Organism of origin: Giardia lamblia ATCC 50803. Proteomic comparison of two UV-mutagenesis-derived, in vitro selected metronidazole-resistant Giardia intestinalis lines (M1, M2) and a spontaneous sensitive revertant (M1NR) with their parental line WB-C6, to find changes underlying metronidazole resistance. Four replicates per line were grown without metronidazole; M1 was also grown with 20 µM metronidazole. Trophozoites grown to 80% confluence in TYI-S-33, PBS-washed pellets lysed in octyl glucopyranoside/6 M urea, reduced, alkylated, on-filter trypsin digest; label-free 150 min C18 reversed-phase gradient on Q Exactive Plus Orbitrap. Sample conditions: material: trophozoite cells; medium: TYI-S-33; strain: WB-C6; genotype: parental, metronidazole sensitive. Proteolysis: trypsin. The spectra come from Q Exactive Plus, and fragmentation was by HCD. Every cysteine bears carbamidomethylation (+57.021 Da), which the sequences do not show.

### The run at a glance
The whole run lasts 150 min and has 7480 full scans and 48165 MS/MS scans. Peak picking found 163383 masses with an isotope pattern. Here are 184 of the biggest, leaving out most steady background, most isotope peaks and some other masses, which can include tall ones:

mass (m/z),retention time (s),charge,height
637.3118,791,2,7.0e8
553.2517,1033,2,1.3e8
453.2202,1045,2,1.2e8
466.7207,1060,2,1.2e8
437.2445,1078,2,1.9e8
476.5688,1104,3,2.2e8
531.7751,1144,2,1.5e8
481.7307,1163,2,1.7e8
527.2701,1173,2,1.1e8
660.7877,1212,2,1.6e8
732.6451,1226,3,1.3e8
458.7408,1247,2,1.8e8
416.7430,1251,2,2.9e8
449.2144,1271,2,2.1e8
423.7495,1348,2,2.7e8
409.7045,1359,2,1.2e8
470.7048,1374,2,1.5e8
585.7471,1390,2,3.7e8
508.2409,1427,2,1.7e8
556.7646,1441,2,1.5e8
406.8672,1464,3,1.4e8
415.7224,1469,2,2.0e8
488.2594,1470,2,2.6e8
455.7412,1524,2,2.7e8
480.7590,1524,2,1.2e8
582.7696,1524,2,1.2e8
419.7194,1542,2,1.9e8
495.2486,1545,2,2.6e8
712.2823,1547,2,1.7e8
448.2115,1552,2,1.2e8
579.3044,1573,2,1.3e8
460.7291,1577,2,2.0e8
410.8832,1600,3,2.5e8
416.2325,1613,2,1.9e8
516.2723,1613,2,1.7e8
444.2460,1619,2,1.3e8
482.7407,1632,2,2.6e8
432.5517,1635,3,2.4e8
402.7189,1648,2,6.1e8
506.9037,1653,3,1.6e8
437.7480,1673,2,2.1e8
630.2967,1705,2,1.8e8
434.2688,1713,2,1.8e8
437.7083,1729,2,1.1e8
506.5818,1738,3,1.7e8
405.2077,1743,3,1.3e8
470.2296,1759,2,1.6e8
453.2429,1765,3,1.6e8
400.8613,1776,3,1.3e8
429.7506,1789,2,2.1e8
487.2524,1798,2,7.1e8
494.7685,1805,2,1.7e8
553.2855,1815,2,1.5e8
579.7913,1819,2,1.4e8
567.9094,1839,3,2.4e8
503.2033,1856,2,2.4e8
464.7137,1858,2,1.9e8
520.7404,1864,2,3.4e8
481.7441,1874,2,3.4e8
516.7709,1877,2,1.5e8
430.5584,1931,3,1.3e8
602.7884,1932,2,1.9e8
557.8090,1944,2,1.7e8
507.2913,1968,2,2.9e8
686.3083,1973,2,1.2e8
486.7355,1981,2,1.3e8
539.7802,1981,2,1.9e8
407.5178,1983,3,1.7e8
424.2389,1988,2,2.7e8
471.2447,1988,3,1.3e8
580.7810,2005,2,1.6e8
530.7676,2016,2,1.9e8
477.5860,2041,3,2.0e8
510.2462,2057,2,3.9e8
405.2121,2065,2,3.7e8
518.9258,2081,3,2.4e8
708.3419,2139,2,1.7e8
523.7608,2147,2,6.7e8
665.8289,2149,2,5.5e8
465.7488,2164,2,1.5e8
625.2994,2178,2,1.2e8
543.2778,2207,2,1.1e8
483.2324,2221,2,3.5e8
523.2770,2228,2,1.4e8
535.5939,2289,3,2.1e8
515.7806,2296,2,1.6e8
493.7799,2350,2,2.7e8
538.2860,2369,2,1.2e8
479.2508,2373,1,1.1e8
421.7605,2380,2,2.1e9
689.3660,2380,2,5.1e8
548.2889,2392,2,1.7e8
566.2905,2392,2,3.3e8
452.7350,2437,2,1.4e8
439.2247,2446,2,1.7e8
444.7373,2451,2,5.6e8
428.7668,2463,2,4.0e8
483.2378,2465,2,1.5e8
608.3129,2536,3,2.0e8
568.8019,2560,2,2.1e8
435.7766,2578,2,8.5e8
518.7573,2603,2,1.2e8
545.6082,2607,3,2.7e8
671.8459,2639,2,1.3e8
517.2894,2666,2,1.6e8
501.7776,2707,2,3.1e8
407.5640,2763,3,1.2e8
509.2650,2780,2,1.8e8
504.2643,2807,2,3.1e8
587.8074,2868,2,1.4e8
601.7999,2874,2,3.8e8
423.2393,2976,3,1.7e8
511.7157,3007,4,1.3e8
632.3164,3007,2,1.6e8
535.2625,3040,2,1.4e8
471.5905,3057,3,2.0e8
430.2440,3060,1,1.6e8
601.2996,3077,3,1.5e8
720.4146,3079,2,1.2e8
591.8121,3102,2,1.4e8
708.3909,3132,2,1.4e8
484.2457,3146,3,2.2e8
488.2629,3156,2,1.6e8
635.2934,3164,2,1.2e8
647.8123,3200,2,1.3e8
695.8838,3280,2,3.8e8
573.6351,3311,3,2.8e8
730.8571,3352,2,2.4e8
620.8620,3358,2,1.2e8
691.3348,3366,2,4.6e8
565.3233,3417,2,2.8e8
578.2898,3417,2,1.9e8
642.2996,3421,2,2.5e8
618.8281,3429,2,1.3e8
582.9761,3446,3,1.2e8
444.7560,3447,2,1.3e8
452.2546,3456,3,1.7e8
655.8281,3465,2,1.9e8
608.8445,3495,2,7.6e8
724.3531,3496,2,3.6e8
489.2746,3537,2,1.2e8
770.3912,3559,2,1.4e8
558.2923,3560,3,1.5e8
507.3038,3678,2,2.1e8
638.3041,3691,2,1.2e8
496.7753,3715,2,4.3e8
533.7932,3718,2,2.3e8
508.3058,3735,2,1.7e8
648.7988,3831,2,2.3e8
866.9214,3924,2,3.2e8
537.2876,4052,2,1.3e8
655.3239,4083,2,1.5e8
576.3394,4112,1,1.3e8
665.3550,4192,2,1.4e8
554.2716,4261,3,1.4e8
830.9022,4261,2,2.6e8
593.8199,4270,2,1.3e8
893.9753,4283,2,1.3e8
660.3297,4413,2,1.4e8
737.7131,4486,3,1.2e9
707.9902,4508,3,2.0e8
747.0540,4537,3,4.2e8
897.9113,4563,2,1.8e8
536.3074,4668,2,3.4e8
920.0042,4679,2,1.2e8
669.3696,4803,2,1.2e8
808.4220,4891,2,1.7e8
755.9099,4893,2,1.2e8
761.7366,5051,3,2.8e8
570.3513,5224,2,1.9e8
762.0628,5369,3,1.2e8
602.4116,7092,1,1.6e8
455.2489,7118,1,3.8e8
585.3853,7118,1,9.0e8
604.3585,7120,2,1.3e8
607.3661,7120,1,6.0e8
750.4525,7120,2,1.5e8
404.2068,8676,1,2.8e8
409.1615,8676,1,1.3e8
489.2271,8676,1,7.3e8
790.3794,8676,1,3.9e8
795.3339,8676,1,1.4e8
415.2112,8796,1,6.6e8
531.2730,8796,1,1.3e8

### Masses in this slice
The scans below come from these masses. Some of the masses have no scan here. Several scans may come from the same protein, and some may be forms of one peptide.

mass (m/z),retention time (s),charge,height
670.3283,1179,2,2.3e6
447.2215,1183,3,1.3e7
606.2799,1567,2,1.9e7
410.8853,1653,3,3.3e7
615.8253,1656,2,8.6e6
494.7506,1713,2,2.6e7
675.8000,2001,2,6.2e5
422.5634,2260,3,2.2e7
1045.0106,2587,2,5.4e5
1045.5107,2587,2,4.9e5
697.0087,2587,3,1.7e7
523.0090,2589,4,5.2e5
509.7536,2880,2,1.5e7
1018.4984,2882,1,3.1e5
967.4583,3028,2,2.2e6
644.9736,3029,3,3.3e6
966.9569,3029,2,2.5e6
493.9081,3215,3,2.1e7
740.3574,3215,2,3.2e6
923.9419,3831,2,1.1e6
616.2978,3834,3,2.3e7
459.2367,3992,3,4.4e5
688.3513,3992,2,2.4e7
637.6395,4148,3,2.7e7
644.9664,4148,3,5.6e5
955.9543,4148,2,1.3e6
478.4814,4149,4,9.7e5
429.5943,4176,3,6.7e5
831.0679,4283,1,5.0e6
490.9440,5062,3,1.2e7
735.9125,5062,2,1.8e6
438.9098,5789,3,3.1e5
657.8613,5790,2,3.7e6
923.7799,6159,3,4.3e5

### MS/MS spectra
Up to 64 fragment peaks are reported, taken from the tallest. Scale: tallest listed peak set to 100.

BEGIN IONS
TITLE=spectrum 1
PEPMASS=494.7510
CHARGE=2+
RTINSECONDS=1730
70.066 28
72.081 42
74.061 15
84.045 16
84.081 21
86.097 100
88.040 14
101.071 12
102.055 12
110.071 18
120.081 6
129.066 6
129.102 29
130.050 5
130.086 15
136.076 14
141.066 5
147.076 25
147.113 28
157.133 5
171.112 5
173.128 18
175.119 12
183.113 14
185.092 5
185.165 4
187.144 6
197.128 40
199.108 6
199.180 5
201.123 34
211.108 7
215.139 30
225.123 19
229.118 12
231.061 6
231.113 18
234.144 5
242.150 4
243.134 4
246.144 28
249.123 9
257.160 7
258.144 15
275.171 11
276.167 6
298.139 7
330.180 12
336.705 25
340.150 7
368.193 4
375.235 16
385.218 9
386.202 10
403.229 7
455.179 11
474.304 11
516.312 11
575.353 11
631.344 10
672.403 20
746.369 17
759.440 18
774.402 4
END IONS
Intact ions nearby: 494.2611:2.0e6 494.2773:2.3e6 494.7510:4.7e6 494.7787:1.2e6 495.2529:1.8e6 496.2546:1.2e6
Peak labels:
m/z 147.113: y1
m/z 275.171: y2
m/z 403.229: y3
m/z 516.312: y4
m/z 631.344: y5
m/z 746.369: y6
m/z 243.134: b2
m/z 129.102: y1-H2O
m/z 130.086: y1-NH3
m/z 257.160: y2-H2O
m/z 258.144: y2-NH3
m/z 385.218: y3-H2O
m/z 386.202: y3-NH3
m/z 225.123: b2-H2O
m/z 340.150: b3-H2O
m/z 455.179: b4-H2O
m/z 102.055: a1
m/z 215.139: a2
m/z 84.045: immonium E-H2O
m/z 84.081: immonium K-NH3
m/z 86.097: immonium L/I
m/z 88.040: immonium D
m/z 101.071: immonium Q
Putative peptide: ELDDLQQK
Estimated confidence: 99%
Another precursor seems to contribute: EVSPTVVTR [z=2] - y1 175.119, b2 229.118, y2 276.167, y3 375.235, y4 474.304, y5 575.353, y6 672.403, y7 759.440

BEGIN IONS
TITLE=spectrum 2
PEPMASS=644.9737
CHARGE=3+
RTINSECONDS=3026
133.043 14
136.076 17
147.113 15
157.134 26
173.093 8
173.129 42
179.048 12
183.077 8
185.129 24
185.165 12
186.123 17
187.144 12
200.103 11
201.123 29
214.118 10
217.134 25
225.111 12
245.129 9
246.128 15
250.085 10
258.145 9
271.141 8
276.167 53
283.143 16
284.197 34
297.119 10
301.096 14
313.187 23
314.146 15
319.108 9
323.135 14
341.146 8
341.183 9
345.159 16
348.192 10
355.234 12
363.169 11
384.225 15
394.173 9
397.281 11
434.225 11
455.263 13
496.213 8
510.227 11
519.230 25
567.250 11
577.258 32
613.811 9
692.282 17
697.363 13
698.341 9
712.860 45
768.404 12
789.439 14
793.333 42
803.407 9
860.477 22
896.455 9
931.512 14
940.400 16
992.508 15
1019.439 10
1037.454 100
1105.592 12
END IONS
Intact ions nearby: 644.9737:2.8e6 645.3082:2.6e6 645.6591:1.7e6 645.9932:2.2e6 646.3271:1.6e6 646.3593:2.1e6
Peak labels:
m/z 276.167: y2
m/z 577.258: y5
m/z 692.282: y6
m/z 793.333: y7
m/z 940.400: y8
m/z 1037.454: y9
m/z 519.230: y9²⁺
m/z 185.129: b2
m/z 313.187: b3
m/z 384.225: b4
m/z 455.263: b5
m/z 697.363: b7
m/z 768.404: b8
m/z 896.455: b9
m/z 1019.439: y9-H2O
m/z 510.227: y9-H2O²⁺
m/z 157.134: a2
m/z 271.141: internal QAA
m/z 314.146: internal AQN
Putative peptide: ALQAAQNAQPFTDGEDTR
Estimated confidence: 99%

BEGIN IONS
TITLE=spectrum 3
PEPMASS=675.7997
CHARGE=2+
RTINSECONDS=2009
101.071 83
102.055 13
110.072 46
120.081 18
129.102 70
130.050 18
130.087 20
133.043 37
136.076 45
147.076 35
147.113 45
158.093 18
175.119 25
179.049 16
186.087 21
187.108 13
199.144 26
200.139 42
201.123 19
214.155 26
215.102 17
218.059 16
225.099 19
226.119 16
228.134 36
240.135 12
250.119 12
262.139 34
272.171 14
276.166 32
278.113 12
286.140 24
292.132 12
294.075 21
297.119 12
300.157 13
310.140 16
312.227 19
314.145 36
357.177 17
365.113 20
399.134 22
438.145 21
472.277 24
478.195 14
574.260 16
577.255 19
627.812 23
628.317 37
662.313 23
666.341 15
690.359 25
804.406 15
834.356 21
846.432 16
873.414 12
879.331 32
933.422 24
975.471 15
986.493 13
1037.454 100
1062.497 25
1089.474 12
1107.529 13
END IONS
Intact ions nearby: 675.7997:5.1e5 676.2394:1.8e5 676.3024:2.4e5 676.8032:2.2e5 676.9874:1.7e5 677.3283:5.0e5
Against scan 2, the neutral mass is about 582.31 Da lighter. Shared peaks include that scan's y2, y5 and y9. Shifted by that mass: scan 2's b8 to 186.087 (b2 here), b9 to 314.145 (b3 here).
Peak labels:
m/z 175.119: y1
m/z 276.166: y2
m/z 577.255: y5
m/z 1037.454: y9
m/z 186.087: b2
m/z 314.145: b3
m/z 297.119: b3-NH3
m/z 158.093: a2
m/z 101.071: immonium Q
m/z 102.055: immonium E
m/z 120.081: immonium F
Putative peptide: NAQPFTDGEDTR
Estimated confidence: 75%

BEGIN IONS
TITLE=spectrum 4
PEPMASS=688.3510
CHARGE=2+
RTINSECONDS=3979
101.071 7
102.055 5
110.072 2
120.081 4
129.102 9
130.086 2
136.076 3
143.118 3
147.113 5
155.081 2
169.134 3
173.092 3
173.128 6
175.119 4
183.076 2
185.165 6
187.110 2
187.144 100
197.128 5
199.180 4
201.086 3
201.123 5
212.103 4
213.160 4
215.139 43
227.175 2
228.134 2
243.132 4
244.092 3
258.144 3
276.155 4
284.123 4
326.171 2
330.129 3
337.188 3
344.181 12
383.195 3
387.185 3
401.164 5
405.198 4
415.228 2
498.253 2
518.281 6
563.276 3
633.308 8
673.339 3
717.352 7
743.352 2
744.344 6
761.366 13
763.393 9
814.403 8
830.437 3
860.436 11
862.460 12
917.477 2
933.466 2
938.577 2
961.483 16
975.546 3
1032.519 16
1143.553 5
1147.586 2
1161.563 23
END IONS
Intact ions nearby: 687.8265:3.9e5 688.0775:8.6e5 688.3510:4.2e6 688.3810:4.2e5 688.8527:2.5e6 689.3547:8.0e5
Peak labels:
m/z 147.113: y1
m/z 276.155: y2
m/z 405.198: y3
m/z 518.281: y4
m/z 633.308: y5
m/z 761.366: y6
m/z 860.436: y7
m/z 961.483: y8
m/z 1032.519: y9
m/z 1161.563: y10
m/z 215.139: b2
m/z 344.181: b3
m/z 129.102: y1-H2O
m/z 130.086: y1-NH3
m/z 258.144: y2-H2O
m/z 387.185: y3-H2O
m/z 743.352: y6-H2O
m/z 744.344: y6-NH3
m/z 1143.553: y10-H2O
m/z 197.128: b2-H2O
m/z 326.171: b3-H2O
m/z 498.253: b5-H2O
m/z 187.144: a2
m/z 155.081: internal AT-H2O
m/z 173.092: internal AT
m/z 173.128: internal TV-CO
m/z 183.076: internal EA-H2O
m/z 201.086: internal EA
m/z 201.123: internal TV
m/z 228.134: internal VQ
m/z 243.132: internal LE
m/z 244.092: internal QD
m/z 101.071: immonium Q
m/z 102.055: immonium E
Putative peptide: TLEATVQDLEEK
Estimated confidence: 99%

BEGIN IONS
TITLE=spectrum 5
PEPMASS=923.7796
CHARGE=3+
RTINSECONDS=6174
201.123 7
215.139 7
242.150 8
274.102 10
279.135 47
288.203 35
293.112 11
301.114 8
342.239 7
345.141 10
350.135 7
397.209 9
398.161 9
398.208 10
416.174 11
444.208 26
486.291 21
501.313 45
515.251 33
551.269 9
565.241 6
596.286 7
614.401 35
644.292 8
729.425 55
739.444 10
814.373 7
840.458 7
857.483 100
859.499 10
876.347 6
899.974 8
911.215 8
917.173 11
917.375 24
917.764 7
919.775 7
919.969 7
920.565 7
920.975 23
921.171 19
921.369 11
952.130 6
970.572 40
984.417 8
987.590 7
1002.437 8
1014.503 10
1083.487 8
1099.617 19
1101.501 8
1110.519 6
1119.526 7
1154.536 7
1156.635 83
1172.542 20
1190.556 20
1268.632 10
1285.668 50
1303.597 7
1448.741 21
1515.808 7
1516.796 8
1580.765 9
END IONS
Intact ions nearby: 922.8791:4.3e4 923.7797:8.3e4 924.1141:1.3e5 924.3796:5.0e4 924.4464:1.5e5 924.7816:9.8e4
Peak labels:
m/z 288.203: y2
m/z 501.313: y4
m/z 614.401: y5
m/z 729.425: y6
m/z 857.483: y7
m/z 970.572: y8
m/z 1099.617: y9
m/z 1156.635: y10
m/z 1285.668: y11
m/z 1448.741: y12
m/z 274.102: b3
m/z 345.141: b4
m/z 444.208: b5
m/z 644.292: b7
m/z 1119.526: b12
m/z 1190.556: b13
m/z 840.458: y7-NH3
m/z 1268.632: y11-NH3
m/z 814.373: b9-H2O
m/z 1002.437: b11-H2O
m/z 1101.501: b12-H2O
m/z 1172.542: b13-H2O
m/z 1303.597: b14-H2O
m/z 917.764: p-H2O³⁺
m/z 242.150: internal IQ
m/z 293.112: internal YE
m/z 350.135: internal YEG
Putative peptide: TGDAVEASTTSVAMYEGEIQDINVLR
Estimated confidence: 99%

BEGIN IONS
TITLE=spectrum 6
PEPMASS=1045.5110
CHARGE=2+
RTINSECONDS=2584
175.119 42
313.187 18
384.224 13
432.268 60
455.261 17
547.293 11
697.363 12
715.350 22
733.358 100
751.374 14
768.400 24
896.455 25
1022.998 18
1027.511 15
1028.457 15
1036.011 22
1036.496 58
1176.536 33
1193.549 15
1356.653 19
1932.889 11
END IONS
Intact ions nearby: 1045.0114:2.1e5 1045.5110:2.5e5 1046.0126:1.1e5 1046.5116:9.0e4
Peak labels:
m/z 175.119: y1
m/z 432.268: y3
m/z 547.293: y4
m/z 733.358: y6
m/z 1193.549: y10
m/z 313.187: b3
m/z 384.224: b4
m/z 455.261: b5
m/z 697.363: b7
m/z 768.400: b8
m/z 896.455: b9
m/z 1356.653: b13
m/z 715.350: y6-H2O
m/z 1176.536: y10-NH3
m/z 751.374: b8-NH3
m/z 1036.496: p-NH3²⁺
Putative peptide: ALQAAQNAQPFTDGEDTRR with an M+1 precursor
Estimated confidence: 99%

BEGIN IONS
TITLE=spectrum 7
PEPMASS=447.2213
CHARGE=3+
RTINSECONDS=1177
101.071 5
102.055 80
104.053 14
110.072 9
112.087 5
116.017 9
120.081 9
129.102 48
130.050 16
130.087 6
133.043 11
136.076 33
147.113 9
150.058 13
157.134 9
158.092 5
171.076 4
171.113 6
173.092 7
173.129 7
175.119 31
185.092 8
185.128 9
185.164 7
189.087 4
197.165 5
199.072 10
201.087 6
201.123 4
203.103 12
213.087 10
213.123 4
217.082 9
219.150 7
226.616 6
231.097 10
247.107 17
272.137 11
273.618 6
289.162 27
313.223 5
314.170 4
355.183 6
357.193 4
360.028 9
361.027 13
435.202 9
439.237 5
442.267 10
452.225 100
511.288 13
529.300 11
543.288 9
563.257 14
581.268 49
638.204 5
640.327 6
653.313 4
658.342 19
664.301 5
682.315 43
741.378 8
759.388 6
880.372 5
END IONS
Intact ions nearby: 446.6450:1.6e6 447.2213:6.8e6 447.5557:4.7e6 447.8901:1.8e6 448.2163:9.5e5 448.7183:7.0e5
Peak labels:
m/z 175.119: y1
m/z 289.162: y2
m/z 452.225: y3
m/z 226.616: y3²⁺
m/z 581.268: y4
m/z 682.315: y5
m/z 313.223: b3
m/z 442.267: b4
m/z 529.300: b5
m/z 658.342: b6
m/z 759.388: b7
m/z 158.092: y1-NH3
m/z 272.137: y2-NH3
m/z 435.202: y3-NH3
m/z 563.257: y4-H2O
m/z 664.301: y5-H2O
m/z 880.372: y7-H2O
m/z 213.123: b4-NH3²⁺
m/z 511.288: b5-H2O
m/z 640.327: b6-H2O
m/z 741.378: b7-H2O
m/z 157.134: internal LA-CO
m/z 173.092: internal AE-CO
m/z 185.128: internal LA
m/z 189.087: internal ES-CO
m/z 199.072: internal ES-H2O
m/z 201.087: internal AE
m/z 203.103: internal ET-CO
m/z 213.087: internal ET-H2O
m/z 217.082: internal ES
m/z 231.097: internal ET
m/z 314.170: internal LAE
m/z 102.055: immonium E
m/z 112.087: immonium R-NH3
m/z 136.076: immonium Y
Putative peptide: KLAESETEYNR
Estimated confidence: 99%

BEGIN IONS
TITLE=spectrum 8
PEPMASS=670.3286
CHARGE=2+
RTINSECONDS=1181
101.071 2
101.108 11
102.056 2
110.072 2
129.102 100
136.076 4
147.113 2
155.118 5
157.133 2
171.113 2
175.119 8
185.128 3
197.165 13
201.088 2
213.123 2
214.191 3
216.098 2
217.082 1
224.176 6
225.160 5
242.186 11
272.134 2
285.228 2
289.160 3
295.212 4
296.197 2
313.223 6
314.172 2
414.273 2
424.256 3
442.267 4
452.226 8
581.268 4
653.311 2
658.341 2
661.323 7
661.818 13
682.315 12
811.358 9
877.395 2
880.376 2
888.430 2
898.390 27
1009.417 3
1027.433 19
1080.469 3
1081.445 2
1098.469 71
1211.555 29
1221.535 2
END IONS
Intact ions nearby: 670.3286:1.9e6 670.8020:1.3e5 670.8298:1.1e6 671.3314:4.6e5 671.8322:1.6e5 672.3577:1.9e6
The same neutral mass as scan 7, in a different charge state and at about the same time. Recurring here: that scan's b3, b4, b6, y1, y2, y3, y4 and y5.
Peak labels:
m/z 175.119: y1
m/z 289.160: y2
m/z 452.226: y3
m/z 581.268: y4
m/z 682.315: y5
m/z 811.358: y6
m/z 898.390: y7
m/z 1027.433: y8
m/z 1098.469: y9
m/z 1211.555: y10
m/z 242.186: b2
m/z 313.223: b3
m/z 442.267: b4
m/z 658.341: b6
m/z 888.430: b8
m/z 272.134: y2-NH3
m/z 880.376: y7-H2O
m/z 1009.417: y8-H2O
m/z 1080.469: y9-H2O
m/z 1081.445: y9-NH3
m/z 224.176: b2-H2O
m/z 225.160: b2-NH3
m/z 295.212: b3-H2O
m/z 296.197: b3-NH3
m/z 424.256: b4-H2O
m/z 101.108: a1
m/z 214.191: a2
m/z 285.228: a3
m/z 414.273: a4
m/z 661.323: p-H2O²⁺
m/z 661.818: p-NH3²⁺
m/z 157.133: internal LA-CO
m/z 185.128: internal LA
m/z 201.088: internal AE
m/z 217.082: internal ES
m/z 314.172: internal LAE
m/z 102.056: immonium E
m/z 136.076: immonium Y
Putative peptide: KLAESETEYNR
Estimated confidence: 99%

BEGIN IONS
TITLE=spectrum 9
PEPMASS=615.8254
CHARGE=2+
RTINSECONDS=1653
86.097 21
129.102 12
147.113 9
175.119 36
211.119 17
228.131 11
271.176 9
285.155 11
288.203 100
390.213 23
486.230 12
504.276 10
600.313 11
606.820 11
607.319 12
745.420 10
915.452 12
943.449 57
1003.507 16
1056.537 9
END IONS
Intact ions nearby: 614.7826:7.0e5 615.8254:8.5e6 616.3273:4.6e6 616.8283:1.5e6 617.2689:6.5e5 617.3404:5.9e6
Peak labels:
m/z 175.119: y1
m/z 288.203: y2
m/z 504.276: y4
m/z 745.420: y6
m/z 1003.507: y8
m/z 486.230: b4
m/z 943.449: b8
m/z 1056.537: b9
m/z 271.176: y2-NH3
m/z 211.119: b2-NH3
m/z 915.452: a8
m/z 606.820: p-H2O²⁺
m/z 86.097: immonium L/I
m/z 607.319: p-H2O²⁺+i
Putative peptide: AREEQISELR
Estimated confidence: 99%

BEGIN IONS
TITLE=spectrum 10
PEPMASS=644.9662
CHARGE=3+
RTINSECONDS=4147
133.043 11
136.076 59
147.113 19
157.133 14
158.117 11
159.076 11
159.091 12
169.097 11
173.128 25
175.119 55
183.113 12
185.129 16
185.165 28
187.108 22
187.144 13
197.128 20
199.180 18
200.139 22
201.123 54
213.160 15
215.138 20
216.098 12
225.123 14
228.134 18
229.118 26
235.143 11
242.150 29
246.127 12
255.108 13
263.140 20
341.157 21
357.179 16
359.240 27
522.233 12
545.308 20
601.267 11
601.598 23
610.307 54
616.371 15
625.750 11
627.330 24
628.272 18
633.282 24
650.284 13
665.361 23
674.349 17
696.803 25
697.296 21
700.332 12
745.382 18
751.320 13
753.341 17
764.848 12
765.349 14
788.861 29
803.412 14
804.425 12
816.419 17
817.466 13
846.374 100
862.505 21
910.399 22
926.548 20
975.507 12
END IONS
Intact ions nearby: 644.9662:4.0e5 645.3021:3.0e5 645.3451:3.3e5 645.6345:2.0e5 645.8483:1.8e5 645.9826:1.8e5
Peak labels:
m/z 175.119: y1
m/z 359.240: y3
m/z 545.308: y5
m/z 674.349: y6
m/z 745.382: y7
m/z 816.419: y8
m/z 628.272: y12²⁺
m/z 696.803: y13²⁺
m/z 753.341: y14²⁺
m/z 788.861: y15²⁺
m/z 846.374: y16²⁺
m/z 910.399: y17²⁺
m/z 242.150: b2
m/z 357.179: b3
m/z 225.123: b2-NH3
m/z 803.412: b8-NH3
m/z 133.043: immonium C(cam)
Putative peptide: LQDALHAACDAAEADALR plus a sodium ion in place of a proton (+21.982 Da), site not determined
Estimated confidence: 90%

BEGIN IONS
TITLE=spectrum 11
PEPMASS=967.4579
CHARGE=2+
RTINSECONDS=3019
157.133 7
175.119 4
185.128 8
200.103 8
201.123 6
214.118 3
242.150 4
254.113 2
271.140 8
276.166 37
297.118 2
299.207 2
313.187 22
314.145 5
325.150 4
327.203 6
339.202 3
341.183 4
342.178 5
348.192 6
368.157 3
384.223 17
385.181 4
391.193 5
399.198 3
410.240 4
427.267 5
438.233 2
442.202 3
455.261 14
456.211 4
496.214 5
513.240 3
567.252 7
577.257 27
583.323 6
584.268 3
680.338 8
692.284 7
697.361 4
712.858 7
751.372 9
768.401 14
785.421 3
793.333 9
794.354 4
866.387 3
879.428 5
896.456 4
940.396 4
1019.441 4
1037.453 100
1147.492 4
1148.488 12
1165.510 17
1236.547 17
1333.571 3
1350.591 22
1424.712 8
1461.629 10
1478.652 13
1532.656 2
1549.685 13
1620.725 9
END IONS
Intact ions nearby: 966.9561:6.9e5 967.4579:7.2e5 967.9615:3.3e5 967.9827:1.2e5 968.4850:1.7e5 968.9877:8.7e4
Peak labels:
m/z 175.119: y1
m/z 276.166: y2
m/z 391.193: y3
m/z 577.257: y5
m/z 692.284: y6
m/z 793.333: y7
m/z 940.396: y8
m/z 1037.453: y9
m/z 1165.510: y10
m/z 1236.547: y11
m/z 1350.591: y12
m/z 1478.652: y13
m/z 1549.685: y14
m/z 1620.725: y15
m/z 185.128: b2
m/z 313.187: b3
m/z 384.223: b4
m/z 455.261: b5
m/z 583.323: b6
m/z 697.361: b7
m/z 768.401: b8
m/z 896.456: b9
m/z 1019.441: y9-H2O
m/z 1147.492: y10-H2O
m/z 1148.488: y10-NH3
m/z 1333.571: y12-NH3
m/z 1461.629: y13-NH3
m/z 1532.656: y14-NH3
m/z 866.387: y16-NH3²⁺
m/z 438.233: b5-NH3
m/z 680.338: b7-NH3
m/z 751.372: b8-NH3
m/z 879.428: b9-NH3
m/z 157.133: a2
m/z 427.267: a5
m/z 200.103: internal QA
m/z 242.150: internal LQ
m/z 271.140: internal QAA
m/z 314.145: internal AQN
m/z 385.181: internal AAQN
m/z 399.198: internal QAAQ
m/z 442.202: internal QNAQ
Putative peptide: ALQAAQNAQPFTDGEDTR with an M+1 precursor
Estimated confidence: 99%

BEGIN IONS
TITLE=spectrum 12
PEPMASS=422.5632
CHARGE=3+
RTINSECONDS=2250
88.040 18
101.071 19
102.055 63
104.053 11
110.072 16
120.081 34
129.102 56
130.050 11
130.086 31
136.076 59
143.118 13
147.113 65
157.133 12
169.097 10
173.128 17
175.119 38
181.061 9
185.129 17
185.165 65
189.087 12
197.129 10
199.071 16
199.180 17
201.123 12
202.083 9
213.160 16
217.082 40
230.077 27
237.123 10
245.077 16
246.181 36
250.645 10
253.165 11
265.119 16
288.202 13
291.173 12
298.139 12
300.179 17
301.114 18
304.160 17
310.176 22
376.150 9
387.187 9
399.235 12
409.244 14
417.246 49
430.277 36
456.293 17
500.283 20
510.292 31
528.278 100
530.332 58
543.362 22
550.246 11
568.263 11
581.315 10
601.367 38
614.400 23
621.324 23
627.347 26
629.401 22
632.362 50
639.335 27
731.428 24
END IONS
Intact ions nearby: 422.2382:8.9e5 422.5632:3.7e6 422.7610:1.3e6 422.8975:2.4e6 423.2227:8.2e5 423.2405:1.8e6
Peak labels:
m/z 147.113: y1
m/z 246.181: y2
m/z 409.244: y3
m/z 510.292: y4
m/z 639.335: y5
m/z 399.235: b3
m/z 528.278: b4
m/z 627.347: b5
m/z 129.102: y1-H2O
m/z 130.086: y1-NH3
m/z 621.324: y5-H2O
m/z 253.165: b2-NH3
m/z 500.283: a4
m/z 102.055: immonium E
m/z 136.076: immonium Y
Putative peptide: LREEVETYVK
Estimated confidence: 99%

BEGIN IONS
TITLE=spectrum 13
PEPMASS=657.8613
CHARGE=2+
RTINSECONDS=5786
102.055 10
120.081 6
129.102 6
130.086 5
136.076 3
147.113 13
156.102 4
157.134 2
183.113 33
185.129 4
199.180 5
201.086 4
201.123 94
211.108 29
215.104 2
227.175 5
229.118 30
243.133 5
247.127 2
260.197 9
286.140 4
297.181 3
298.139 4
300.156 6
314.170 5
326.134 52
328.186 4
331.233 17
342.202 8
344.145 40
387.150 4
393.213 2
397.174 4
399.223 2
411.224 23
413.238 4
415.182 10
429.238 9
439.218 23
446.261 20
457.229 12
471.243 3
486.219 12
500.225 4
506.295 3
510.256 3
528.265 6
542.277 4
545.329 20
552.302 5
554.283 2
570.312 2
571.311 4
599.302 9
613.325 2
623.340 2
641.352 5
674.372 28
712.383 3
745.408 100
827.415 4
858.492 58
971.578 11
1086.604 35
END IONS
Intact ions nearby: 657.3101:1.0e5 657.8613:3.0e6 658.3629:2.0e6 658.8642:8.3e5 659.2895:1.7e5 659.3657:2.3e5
Peak labels:
m/z 147.113: y1
m/z 260.197: y2
m/z 331.233: y3
m/z 446.261: y4
m/z 545.329: y5
m/z 674.372: y6
m/z 745.408: y7
m/z 858.492: y8
m/z 971.578: y9
m/z 1086.604: y10
m/z 229.118: b2
m/z 344.145: b3
m/z 457.229: b4
m/z 570.312: b5
m/z 641.352: b6
m/z 129.102: y1-H2O
m/z 130.086: y1-NH3
m/z 429.238: y4-NH3
m/z 211.108: b2-H2O
m/z 326.134: b3-H2O
m/z 439.218: b4-H2O
m/z 552.302: b5-H2O
m/z 623.340: b6-H2O
m/z 102.055: a1
m/z 201.123: a2
m/z 157.134: internal LA-CO
m/z 185.129: internal LA
m/z 199.180: internal LL-CO
m/z 201.086: internal AE
m/z 215.104: internal VD
m/z 227.175: internal LL
m/z 286.140: internal VDA
m/z 300.156: internal AEV
m/z 314.170: internal LAE
m/z 328.186: internal VDL
m/z 342.202: internal DLL
m/z 399.223: internal VDAL
m/z 413.238: internal DLLA
m/z 415.182: internal AEVD
Putative peptide: EVDLLAEVDALK
Estimated confidence: 99%

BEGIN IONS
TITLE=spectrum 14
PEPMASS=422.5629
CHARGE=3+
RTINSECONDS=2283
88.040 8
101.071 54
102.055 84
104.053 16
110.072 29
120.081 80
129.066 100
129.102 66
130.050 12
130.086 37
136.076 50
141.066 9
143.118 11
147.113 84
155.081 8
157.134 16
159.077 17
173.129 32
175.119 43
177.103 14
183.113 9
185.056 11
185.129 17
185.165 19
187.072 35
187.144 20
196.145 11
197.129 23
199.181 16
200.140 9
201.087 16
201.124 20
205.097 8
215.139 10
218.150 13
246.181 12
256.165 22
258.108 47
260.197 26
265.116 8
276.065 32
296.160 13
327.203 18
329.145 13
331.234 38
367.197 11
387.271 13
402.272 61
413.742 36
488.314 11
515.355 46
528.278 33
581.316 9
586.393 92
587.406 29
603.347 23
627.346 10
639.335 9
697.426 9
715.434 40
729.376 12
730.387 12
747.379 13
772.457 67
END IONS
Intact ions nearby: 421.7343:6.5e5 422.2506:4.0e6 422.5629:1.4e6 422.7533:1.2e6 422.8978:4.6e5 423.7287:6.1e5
Same precursor as scan 12. Recurring here: scan 12's b4, b5, y1, y2 and y5.
Peak labels:
m/z 147.113: y1
m/z 246.181: y2
m/z 639.335: y5
m/z 528.278: b4
m/z 627.346: b5
m/z 129.102: y1-H2O
m/z 130.086: y1-NH3
m/z 102.055: immonium E
m/z 136.076: immonium Y
Putative peptide: LREEVETYVK
Estimated confidence: 90%

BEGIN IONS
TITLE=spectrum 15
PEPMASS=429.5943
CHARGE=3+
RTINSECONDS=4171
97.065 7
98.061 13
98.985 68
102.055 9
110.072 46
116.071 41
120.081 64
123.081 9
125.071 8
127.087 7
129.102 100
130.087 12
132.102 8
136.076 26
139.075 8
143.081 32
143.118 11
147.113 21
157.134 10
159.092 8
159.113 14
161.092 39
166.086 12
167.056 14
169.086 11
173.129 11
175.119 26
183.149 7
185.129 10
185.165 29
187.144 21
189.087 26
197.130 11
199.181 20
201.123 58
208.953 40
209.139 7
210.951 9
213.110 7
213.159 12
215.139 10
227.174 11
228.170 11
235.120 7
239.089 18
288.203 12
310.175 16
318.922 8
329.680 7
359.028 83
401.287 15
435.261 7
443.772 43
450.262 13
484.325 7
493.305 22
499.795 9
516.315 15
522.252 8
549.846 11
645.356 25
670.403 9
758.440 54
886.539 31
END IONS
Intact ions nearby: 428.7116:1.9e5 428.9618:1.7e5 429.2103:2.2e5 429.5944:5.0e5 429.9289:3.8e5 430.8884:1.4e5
Peak labels:
m/z 175.119: y1
m/z 288.203: y2
m/z 401.287: y3
m/z 516.315: y4
m/z 645.356: y5
m/z 758.440: y6
m/z 886.539: y7
m/z 443.772: y7²⁺
m/z 493.305: y8²⁺
m/z 549.846: y9²⁺
m/z 189.087: b2
m/z 435.261: y7-NH3²⁺
m/z 161.092: a2
m/z 102.055: immonium E
Putative peptide: STIVKLEDIIR
Estimated confidence: 99%

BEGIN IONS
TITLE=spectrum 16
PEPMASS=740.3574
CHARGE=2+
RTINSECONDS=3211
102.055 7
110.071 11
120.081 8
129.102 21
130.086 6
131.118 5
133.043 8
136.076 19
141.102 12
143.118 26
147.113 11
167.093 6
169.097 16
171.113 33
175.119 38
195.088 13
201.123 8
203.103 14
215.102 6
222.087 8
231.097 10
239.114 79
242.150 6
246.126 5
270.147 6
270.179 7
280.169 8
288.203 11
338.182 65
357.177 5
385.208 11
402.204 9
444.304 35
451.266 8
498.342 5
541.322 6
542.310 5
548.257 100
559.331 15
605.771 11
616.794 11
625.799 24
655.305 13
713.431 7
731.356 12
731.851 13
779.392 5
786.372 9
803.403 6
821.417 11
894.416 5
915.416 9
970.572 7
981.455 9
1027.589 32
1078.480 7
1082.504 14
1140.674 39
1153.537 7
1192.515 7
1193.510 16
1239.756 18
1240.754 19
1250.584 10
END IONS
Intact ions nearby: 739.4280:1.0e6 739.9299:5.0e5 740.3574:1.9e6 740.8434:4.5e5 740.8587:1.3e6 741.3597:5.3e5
Peak labels:
m/z 175.119: y1
m/z 288.203: y2
m/z 444.304: y3
m/z 559.331: y4
m/z 803.403: y6
m/z 402.204: y6²⁺
m/z 548.257: y8²⁺
m/z 605.771: y9²⁺
m/z 655.305: y10²⁺
m/z 171.113: b2
m/z 270.179: b3
m/z 385.208: b4
m/z 1192.515: b10
m/z 541.322: y4-H2O
m/z 786.372: y6-NH3
m/z 915.416: y7-NH3
m/z 1078.480: y8-NH3
m/z 1193.510: y9-NH3
m/z 143.118: a2
m/z 731.356: p-H2O²⁺
m/z 731.851: p-NH3²⁺
m/z 215.102: internal VD
m/z 102.055: immonium E
m/z 136.076: immonium Y
Putative peptide: GLVDYEEDDRLR
Estimated confidence: 99%
Another precursor seems to contribute: THVLGGSISQPILR [z=2] - b2 239.114, b3 338.182, b4 451.266, y4 498.342, y6 713.431, y9 970.572, y10 1027.589, y11 1140.674

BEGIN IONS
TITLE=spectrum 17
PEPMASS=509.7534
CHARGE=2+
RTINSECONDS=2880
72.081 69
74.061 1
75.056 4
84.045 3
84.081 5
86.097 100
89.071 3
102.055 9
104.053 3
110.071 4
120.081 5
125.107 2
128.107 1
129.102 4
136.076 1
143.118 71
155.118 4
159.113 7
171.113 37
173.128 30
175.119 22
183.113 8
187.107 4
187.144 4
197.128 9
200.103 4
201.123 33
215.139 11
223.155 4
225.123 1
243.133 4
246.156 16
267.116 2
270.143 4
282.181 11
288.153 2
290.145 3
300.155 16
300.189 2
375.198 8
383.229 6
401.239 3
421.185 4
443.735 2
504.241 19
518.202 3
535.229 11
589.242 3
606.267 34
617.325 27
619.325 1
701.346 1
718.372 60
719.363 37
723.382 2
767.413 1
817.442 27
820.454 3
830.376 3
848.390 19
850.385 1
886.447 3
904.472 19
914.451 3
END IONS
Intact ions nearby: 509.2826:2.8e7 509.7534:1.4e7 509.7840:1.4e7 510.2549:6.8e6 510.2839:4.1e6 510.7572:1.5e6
Peak labels:
m/z 175.119: y1
m/z 290.145: y2
m/z 421.185: y3
m/z 535.229: y4
m/z 606.267: y5
m/z 848.390: y7
m/z 171.113: b2
m/z 300.155: b3
m/z 518.202: y4-NH3
m/z 589.242: y5-NH3
m/z 701.346: y6-H2O
m/z 830.376: y7-H2O
m/z 143.118: a2
m/z 215.139: internal IE-CO
m/z 225.123: internal IE-H2O
m/z 243.133: internal IE
m/z 84.045: immonium E-H2O
m/z 86.097: immonium L/I
m/z 102.055: immonium E
m/z 104.053: immonium M
Putative peptide: GIEIANMDR
Estimated confidence: 99%
Another precursor seems to contribute: LSVTLEEAR [z=2] - b2 201.123, y2 246.156, b3 300.189, y3 375.198, b4 401.239, y4 504.241, y5 617.325, y6 718.372, y7 817.442, y8 904.472

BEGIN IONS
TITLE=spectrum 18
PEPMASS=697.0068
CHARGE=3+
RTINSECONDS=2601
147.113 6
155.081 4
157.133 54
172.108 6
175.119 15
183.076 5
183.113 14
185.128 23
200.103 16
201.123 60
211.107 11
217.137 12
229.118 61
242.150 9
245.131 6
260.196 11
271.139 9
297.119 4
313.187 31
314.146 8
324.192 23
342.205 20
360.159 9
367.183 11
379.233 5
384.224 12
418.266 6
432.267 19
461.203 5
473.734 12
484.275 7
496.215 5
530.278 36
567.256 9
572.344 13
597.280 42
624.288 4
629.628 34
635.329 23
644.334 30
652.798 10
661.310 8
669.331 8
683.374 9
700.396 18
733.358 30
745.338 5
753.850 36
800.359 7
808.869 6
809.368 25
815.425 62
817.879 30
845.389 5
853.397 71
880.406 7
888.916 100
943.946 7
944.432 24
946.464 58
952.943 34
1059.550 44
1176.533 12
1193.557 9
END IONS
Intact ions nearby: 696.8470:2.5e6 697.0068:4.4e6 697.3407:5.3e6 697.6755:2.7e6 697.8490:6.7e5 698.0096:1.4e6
Compared with scan 2, this peptide measures about 156.10 Da heavier. The peaks in common include that scan's b2, b3 and b4. Moved by the same mass, divided by the ion's charge: that scan's y2 to 432.267 (y3 here), y5 to 733.358 (y6 here), y9 to 1193.557 (y10 here), y9²⁺ to 597.280 (y10²⁺ here).
Peak labels:
m/z 175.119: y1
m/z 432.267: y3
m/z 733.358: y6
m/z 367.183: y6²⁺
m/z 1193.557: y10
m/z 597.280: y10²⁺
m/z 661.310: y11²⁺
m/z 753.850: y13²⁺
m/z 817.879: y14²⁺
m/z 853.397: y15²⁺
m/z 888.916: y16²⁺
m/z 952.943: y17²⁺
m/z 185.128: b2
m/z 313.187: b3
m/z 384.224: b4
m/z 1176.533: y10-NH3
m/z 652.798: y11-NH3²⁺
m/z 745.338: y13-NH3²⁺
m/z 808.869: y14-H2O²⁺
m/z 809.368: y14-NH3²⁺
m/z 880.406: y16-NH3²⁺
m/z 943.946: y17-H2O²⁺
m/z 944.432: y17-NH3²⁺
m/z 157.133: a2
m/z 172.108: internal QA-CO
m/z 200.103: internal QA
m/z 242.150: internal LQ
m/z 245.131: internal PF
m/z 271.139: internal QAA
m/z 314.146: internal AQN
m/z 461.203: internal PFTD
Putative peptide: ALQAAQNAQPFTDGEDTRR
Estimated confidence: 99%

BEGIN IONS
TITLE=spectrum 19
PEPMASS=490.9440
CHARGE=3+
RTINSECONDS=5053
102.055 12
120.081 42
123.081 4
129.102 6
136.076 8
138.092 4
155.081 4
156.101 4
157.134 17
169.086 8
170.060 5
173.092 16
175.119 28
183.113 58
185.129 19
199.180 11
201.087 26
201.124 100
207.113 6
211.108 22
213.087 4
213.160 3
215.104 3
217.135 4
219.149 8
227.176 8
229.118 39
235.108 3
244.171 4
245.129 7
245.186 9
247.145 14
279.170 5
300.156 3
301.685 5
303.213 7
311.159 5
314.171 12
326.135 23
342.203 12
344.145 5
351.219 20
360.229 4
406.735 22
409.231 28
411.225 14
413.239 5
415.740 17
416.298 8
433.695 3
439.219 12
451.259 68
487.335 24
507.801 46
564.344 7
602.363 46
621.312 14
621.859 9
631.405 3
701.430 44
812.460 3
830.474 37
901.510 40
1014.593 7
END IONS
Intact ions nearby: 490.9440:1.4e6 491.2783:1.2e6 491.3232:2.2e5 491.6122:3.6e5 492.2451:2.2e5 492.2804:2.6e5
Compared with scan 13, this peptide measures about 156.10 Da heavier. Shared peaks include that scan's b2 and b3. Moved by the same mass: that scan's y1 to 303.213 (y2 here), y2 to 416.298 (y3 here), y3 to 487.335 (y4 here), y4 to 602.363 (y5 here), y5 to 701.430 (y6 here).
Peak labels:
m/z 175.119: y1
m/z 303.213: y2
m/z 416.298: y3
m/z 487.335: y4
m/z 244.171: y4²⁺
m/z 602.363: y5
m/z 301.685: y5²⁺
m/z 701.430: y6
m/z 351.219: y6²⁺
m/z 830.474: y7
m/z 415.740: y7²⁺
m/z 901.510: y8
m/z 451.259: y8²⁺
m/z 1014.593: y9
m/z 507.801: y9²⁺
m/z 564.344: y10²⁺
m/z 621.859: y11²⁺
m/z 229.118: b2
m/z 344.145: b3
m/z 812.460: y7-H2O
m/z 406.735: y7-H2O²⁺
m/z 211.108: b2-H2O
m/z 326.135: b3-H2O
m/z 439.219: b4-H2O
m/z 102.055: a1
m/z 201.124: a2
m/z 157.134: internal LA-CO
m/z 173.092: internal AE-CO
m/z 185.129: internal LA
m/z 199.180: internal LL-CO
m/z 201.087: internal AE
m/z 215.104: internal VD
m/z 227.176: internal LL
m/z 300.156: internal AEV
m/z 314.171: internal LAE
m/z 342.203: internal DLL
m/z 413.239: internal DLLA
Putative peptide: EVDLLAEVDALKR
Estimated confidence: 99%

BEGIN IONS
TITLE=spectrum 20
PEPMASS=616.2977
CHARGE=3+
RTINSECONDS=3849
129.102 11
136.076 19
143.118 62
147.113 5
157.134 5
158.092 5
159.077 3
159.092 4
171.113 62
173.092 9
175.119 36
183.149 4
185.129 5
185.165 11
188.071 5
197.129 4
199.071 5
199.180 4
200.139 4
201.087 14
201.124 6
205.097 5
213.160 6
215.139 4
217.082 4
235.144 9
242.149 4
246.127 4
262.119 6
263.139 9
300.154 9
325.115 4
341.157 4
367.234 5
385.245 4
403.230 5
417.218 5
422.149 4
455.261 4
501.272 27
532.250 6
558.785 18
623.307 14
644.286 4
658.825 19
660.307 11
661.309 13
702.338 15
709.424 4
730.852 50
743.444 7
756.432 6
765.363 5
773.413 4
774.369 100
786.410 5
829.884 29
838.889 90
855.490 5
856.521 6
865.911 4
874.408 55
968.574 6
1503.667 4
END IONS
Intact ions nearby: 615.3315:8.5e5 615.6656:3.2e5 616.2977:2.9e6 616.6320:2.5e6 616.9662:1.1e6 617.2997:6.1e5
Peak labels:
m/z 175.119: y1
m/z 403.230: y3
m/z 661.309: y5
m/z 501.272: y8²⁺
m/z 558.785: y9²⁺
m/z 623.307: y10²⁺
m/z 658.825: y11²⁺
m/z 702.338: y12²⁺
m/z 730.852: y13²⁺
m/z 774.369: y14²⁺
m/z 838.889: y15²⁺
m/z 874.408: y16²⁺
m/z 171.113: b2
m/z 300.154: b3
m/z 158.092: y1-NH3
m/z 644.286: y5-NH3
m/z 765.363: y14-H2O²⁺
m/z 829.884: y15-H2O²⁺
m/z 143.118: a2
m/z 157.134: internal AL-CO
m/z 159.077: internal SA
m/z 173.092: internal AE-CO
m/z 185.129: internal AL
m/z 199.071: internal ES-H2O
m/z 201.087: internal AE
m/z 217.082: internal ES
Putative peptide: VAESGSAEDALREELDR
Estimated confidence: 99%

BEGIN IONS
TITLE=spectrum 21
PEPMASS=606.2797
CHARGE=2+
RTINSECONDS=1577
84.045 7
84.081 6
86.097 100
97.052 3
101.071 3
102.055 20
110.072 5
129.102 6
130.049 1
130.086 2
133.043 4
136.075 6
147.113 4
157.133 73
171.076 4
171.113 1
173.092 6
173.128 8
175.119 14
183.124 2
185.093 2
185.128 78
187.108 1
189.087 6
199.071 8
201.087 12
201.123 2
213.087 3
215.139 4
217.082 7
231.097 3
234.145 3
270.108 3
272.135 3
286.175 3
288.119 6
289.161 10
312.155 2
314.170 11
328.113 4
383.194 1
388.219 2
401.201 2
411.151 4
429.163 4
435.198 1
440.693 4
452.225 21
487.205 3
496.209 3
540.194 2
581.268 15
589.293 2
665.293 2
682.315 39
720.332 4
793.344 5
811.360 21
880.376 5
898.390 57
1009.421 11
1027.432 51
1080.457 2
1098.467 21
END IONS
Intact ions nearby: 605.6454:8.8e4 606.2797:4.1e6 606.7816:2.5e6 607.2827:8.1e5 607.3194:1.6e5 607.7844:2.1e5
Against scan 7, the neutral mass is about 128.10 Da lighter. Recurring here: scan 7's y1, y2, y3, y4 and y5. Shifted by that mass: scan 7's b3 to 185.128 (b2 here), b4 to 314.170 (b3 here), b5 to 401.201 (b4 here).
Peak labels:
m/z 175.119: y1
m/z 289.161: y2
m/z 452.225: y3
m/z 581.268: y4
m/z 682.315: y5
m/z 811.360: y6
m/z 898.390: y7
m/z 1027.432: y8
m/z 1098.467: y9
m/z 185.128: b2
m/z 314.170: b3
m/z 401.201: b4
m/z 272.135: y2-NH3
m/z 435.198: y3-NH3
m/z 665.293: y5-NH3
m/z 793.344: y6-H2O
m/z 880.376: y7-H2O
m/z 440.693: y7-H2O²⁺
m/z 1009.421: y8-H2O
m/z 1080.457: y9-H2O
m/z 383.194: b4-H2O
m/z 157.133: a2
m/z 286.175: a3
m/z 173.092: internal AE-CO
m/z 189.087: internal ES-CO
m/z 199.071: internal ES-H2O
m/z 201.087: internal AE
m/z 213.087: internal ET-H2O
m/z 217.082: internal ES
m/z 231.097: internal ET
m/z 270.108: internal AES-H2O
m/z 288.119: internal AES
m/z 84.045: immonium E-H2O
m/z 86.097: immonium L/I
m/z 102.055: immonium E
m/z 136.075: immonium Y
Putative peptide: LAESETEYNR
Estimated confidence: 99%

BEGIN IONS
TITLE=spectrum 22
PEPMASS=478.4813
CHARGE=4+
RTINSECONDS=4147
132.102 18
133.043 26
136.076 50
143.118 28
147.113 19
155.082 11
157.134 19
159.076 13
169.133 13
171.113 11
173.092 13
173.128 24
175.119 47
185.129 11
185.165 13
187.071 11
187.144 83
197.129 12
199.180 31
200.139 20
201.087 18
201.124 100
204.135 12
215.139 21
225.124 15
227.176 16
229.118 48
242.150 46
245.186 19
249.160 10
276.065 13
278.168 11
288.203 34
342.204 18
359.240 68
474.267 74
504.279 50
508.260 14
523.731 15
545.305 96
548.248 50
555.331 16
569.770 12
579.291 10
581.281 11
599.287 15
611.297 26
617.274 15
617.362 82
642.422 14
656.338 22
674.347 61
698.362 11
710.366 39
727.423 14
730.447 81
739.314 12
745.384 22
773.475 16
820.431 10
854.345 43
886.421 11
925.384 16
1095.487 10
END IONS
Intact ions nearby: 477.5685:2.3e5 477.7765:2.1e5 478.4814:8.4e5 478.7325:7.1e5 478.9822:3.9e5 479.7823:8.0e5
Against scan 10, this peptide measures about 21.98 Da lighter. The peaks in common include that scan's b2, y1, y3, y5, y6 and y7. Moved by the same mass, divided by the ion's charge: scan 10's y12²⁺ to 617.274.
Peak labels:
m/z 175.119: y1
m/z 288.203: y2
m/z 359.240: y3
m/z 474.267: y4
m/z 545.305: y5
m/z 674.347: y6
m/z 745.384: y7
m/z 617.274: y12²⁺
m/z 242.150: b2
m/z 820.431: b8
m/z 1095.487: b10
m/z 548.248: b10²⁺
m/z 656.338: y6-H2O
m/z 225.124: b2-NH3
m/z 133.043: immonium C(cam)
Putative peptide: LQDALHAACDAAEADALR
Estimated confidence: 99%

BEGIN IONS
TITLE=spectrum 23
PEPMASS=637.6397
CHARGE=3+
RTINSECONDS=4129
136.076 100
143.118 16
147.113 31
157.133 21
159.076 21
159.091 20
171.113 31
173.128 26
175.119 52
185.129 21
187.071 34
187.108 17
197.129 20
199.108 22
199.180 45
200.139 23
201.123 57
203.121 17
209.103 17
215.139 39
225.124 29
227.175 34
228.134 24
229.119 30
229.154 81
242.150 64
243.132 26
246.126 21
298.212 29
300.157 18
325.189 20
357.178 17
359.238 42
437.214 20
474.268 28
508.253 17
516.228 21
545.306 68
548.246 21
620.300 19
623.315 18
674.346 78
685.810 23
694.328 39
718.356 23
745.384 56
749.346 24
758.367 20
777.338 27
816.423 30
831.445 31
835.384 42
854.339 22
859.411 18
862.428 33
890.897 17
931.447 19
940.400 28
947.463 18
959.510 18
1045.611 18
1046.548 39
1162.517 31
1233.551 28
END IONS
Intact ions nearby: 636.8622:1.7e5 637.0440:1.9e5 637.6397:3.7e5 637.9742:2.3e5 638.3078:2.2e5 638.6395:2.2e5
Same neutral mass as scan 22, in a different charge state and at about the same time. Recurring here: that scan's b2, b10²⁺, y1, y3, y4, y5, y6 and y7.
Peak labels:
m/z 175.119: y1
m/z 359.238: y3
m/z 474.268: y4
m/z 545.306: y5
m/z 674.346: y6
m/z 745.384: y7
m/z 816.423: y8
m/z 931.447: y9
m/z 1162.517: y11
m/z 1233.551: y12
m/z 685.810: y13²⁺
m/z 835.384: y16²⁺
m/z 242.150: b2
m/z 357.178: b3
m/z 548.246: b10²⁺
m/z 890.897: y17-NH3²⁺
m/z 225.124: b2-NH3
m/z 300.157: internal DAL
m/z 437.214: internal DALH
Putative peptide: LQDALHAACDAAEADALR
Estimated confidence: 99%

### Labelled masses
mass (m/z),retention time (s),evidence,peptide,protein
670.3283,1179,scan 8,KLAESETEYNR,Ankyrin repeat protein 1 (A0A644EYT1)
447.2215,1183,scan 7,KLAESETEYNR,Ankyrin repeat protein 1 (A0A644EYT1)
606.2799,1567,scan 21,LAESETEYNR,Ankyrin repeat protein 1 (A0A644EYT1)
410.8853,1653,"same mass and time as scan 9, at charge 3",AREEQISELR,Ankyrin repeat protein 1 (A0A644EYT1)
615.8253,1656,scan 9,AREEQISELR,Ankyrin repeat protein 1 (A0A644EYT1)
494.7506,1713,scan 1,ELDDLQQK,Ankyrin repeat protein 1 (A0A644EYT1)
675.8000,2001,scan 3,NAQPFTDGEDTR (uncertain),"Ankyrin repeat protein 1 (A0A644EYT1), if the peptide is right"
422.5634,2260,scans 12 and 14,LREEVETYVK,Ankyrin repeat protein 1 (A0A644EYT1)
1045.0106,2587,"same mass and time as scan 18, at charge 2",ALQAAQNAQPFTDGEDTRR,Ankyrin repeat protein 1 (A0A644EYT1)
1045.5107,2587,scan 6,ALQAAQNAQPFTDGEDTRR with an M+1 precursor,Ankyrin repeat protein 1 (A0A644EYT1)
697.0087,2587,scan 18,ALQAAQNAQPFTDGEDTRR,Ankyrin repeat protein 1 (A0A644EYT1)
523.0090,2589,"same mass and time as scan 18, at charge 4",ALQAAQNAQPFTDGEDTRR,Ankyrin repeat protein 1 (A0A644EYT1)
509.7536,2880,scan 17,GIEIANMDR,Ankyrin repeat protein 1 (A0A644EYT1)
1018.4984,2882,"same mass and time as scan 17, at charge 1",GIEIANMDR,Ankyrin repeat protein 1 (A0A644EYT1)
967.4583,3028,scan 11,ALQAAQNAQPFTDGEDTR with an M+1 precursor,Ankyrin repeat protein 1 (A0A644EYT1)
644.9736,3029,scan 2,ALQAAQNAQPFTDGEDTR,Ankyrin repeat protein 1 (A0A644EYT1)
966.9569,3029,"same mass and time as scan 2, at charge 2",ALQAAQNAQPFTDGEDTR,Ankyrin repeat protein 1 (A0A644EYT1)
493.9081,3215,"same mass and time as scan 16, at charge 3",GLVDYEEDDRLR,Ankyrin repeat protein 1 (A0A644EYT1)
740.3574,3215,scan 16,GLVDYEEDDRLR,Ankyrin repeat protein 1 (A0A644EYT1)
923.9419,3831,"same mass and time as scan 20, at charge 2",VAESGSAEDALREELDR,Ankyrin repeat protein 1 (A0A644EYT1)
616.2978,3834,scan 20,VAESGSAEDALREELDR,Ankyrin repeat protein 1 (A0A644EYT1)
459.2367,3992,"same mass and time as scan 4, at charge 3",TLEATVQDLEEK,Ankyrin repeat protein 1 (A0A644EYT1)
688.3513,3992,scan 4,TLEATVQDLEEK,Ankyrin repeat protein 1 (A0A644EYT1)
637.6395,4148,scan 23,LQDALHAACDAAEADALR,Ankyrin repeat protein 1 (A0A644EYT1)
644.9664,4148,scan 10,"LQDALHAACDAAEADALR, carrying a sodium ion in place of a proton (+21.982 Da) at an undetermined site",Ankyrin repeat protein 1 (A0A644EYT1)
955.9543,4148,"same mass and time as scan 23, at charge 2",LQDALHAACDAAEADALR,Ankyrin repeat protein 1 (A0A644EYT1)
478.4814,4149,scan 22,LQDALHAACDAAEADALR,Ankyrin repeat protein 1 (A0A644EYT1)
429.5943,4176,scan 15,STIVKLEDIIR,Ankyrin repeat protein 1 (A0A644EYT1)
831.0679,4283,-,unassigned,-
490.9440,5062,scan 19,EVDLLAEVDALKR,Ankyrin repeat protein 1 (A0A644EYT1)
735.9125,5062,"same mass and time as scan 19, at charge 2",EVDLLAEVDALKR,Ankyrin repeat protein 1 (A0A644EYT1)
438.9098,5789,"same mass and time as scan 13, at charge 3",EVDLLAEVDALK,Ankyrin repeat protein 1 (A0A644EYT1)
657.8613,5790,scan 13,EVDLLAEVDALK,Ankyrin repeat protein 1 (A0A644EYT1)
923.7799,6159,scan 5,TGDAVEASTTSVAMYEGEIQDINVLR,Ankyrin repeat protein 1 (A0A644EYT1)

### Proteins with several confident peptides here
- Scans 1, 2, 4, 5, 6, 7, 8, 9, 10, 11, 12, 13, 14, 15, 16, 17, 18, 19, 20, 21, 22 and 23: 16 peptides of Ankyrin repeat protein 1 (GL50803_0041212, A0A644EYT1). These scans cover residues 487-504, 517-533, 542-561, 590-599, 614-626, 640-663, 677-705, 731-767 and 772-779 of its 1620 residues. Scan 3 may belong here too.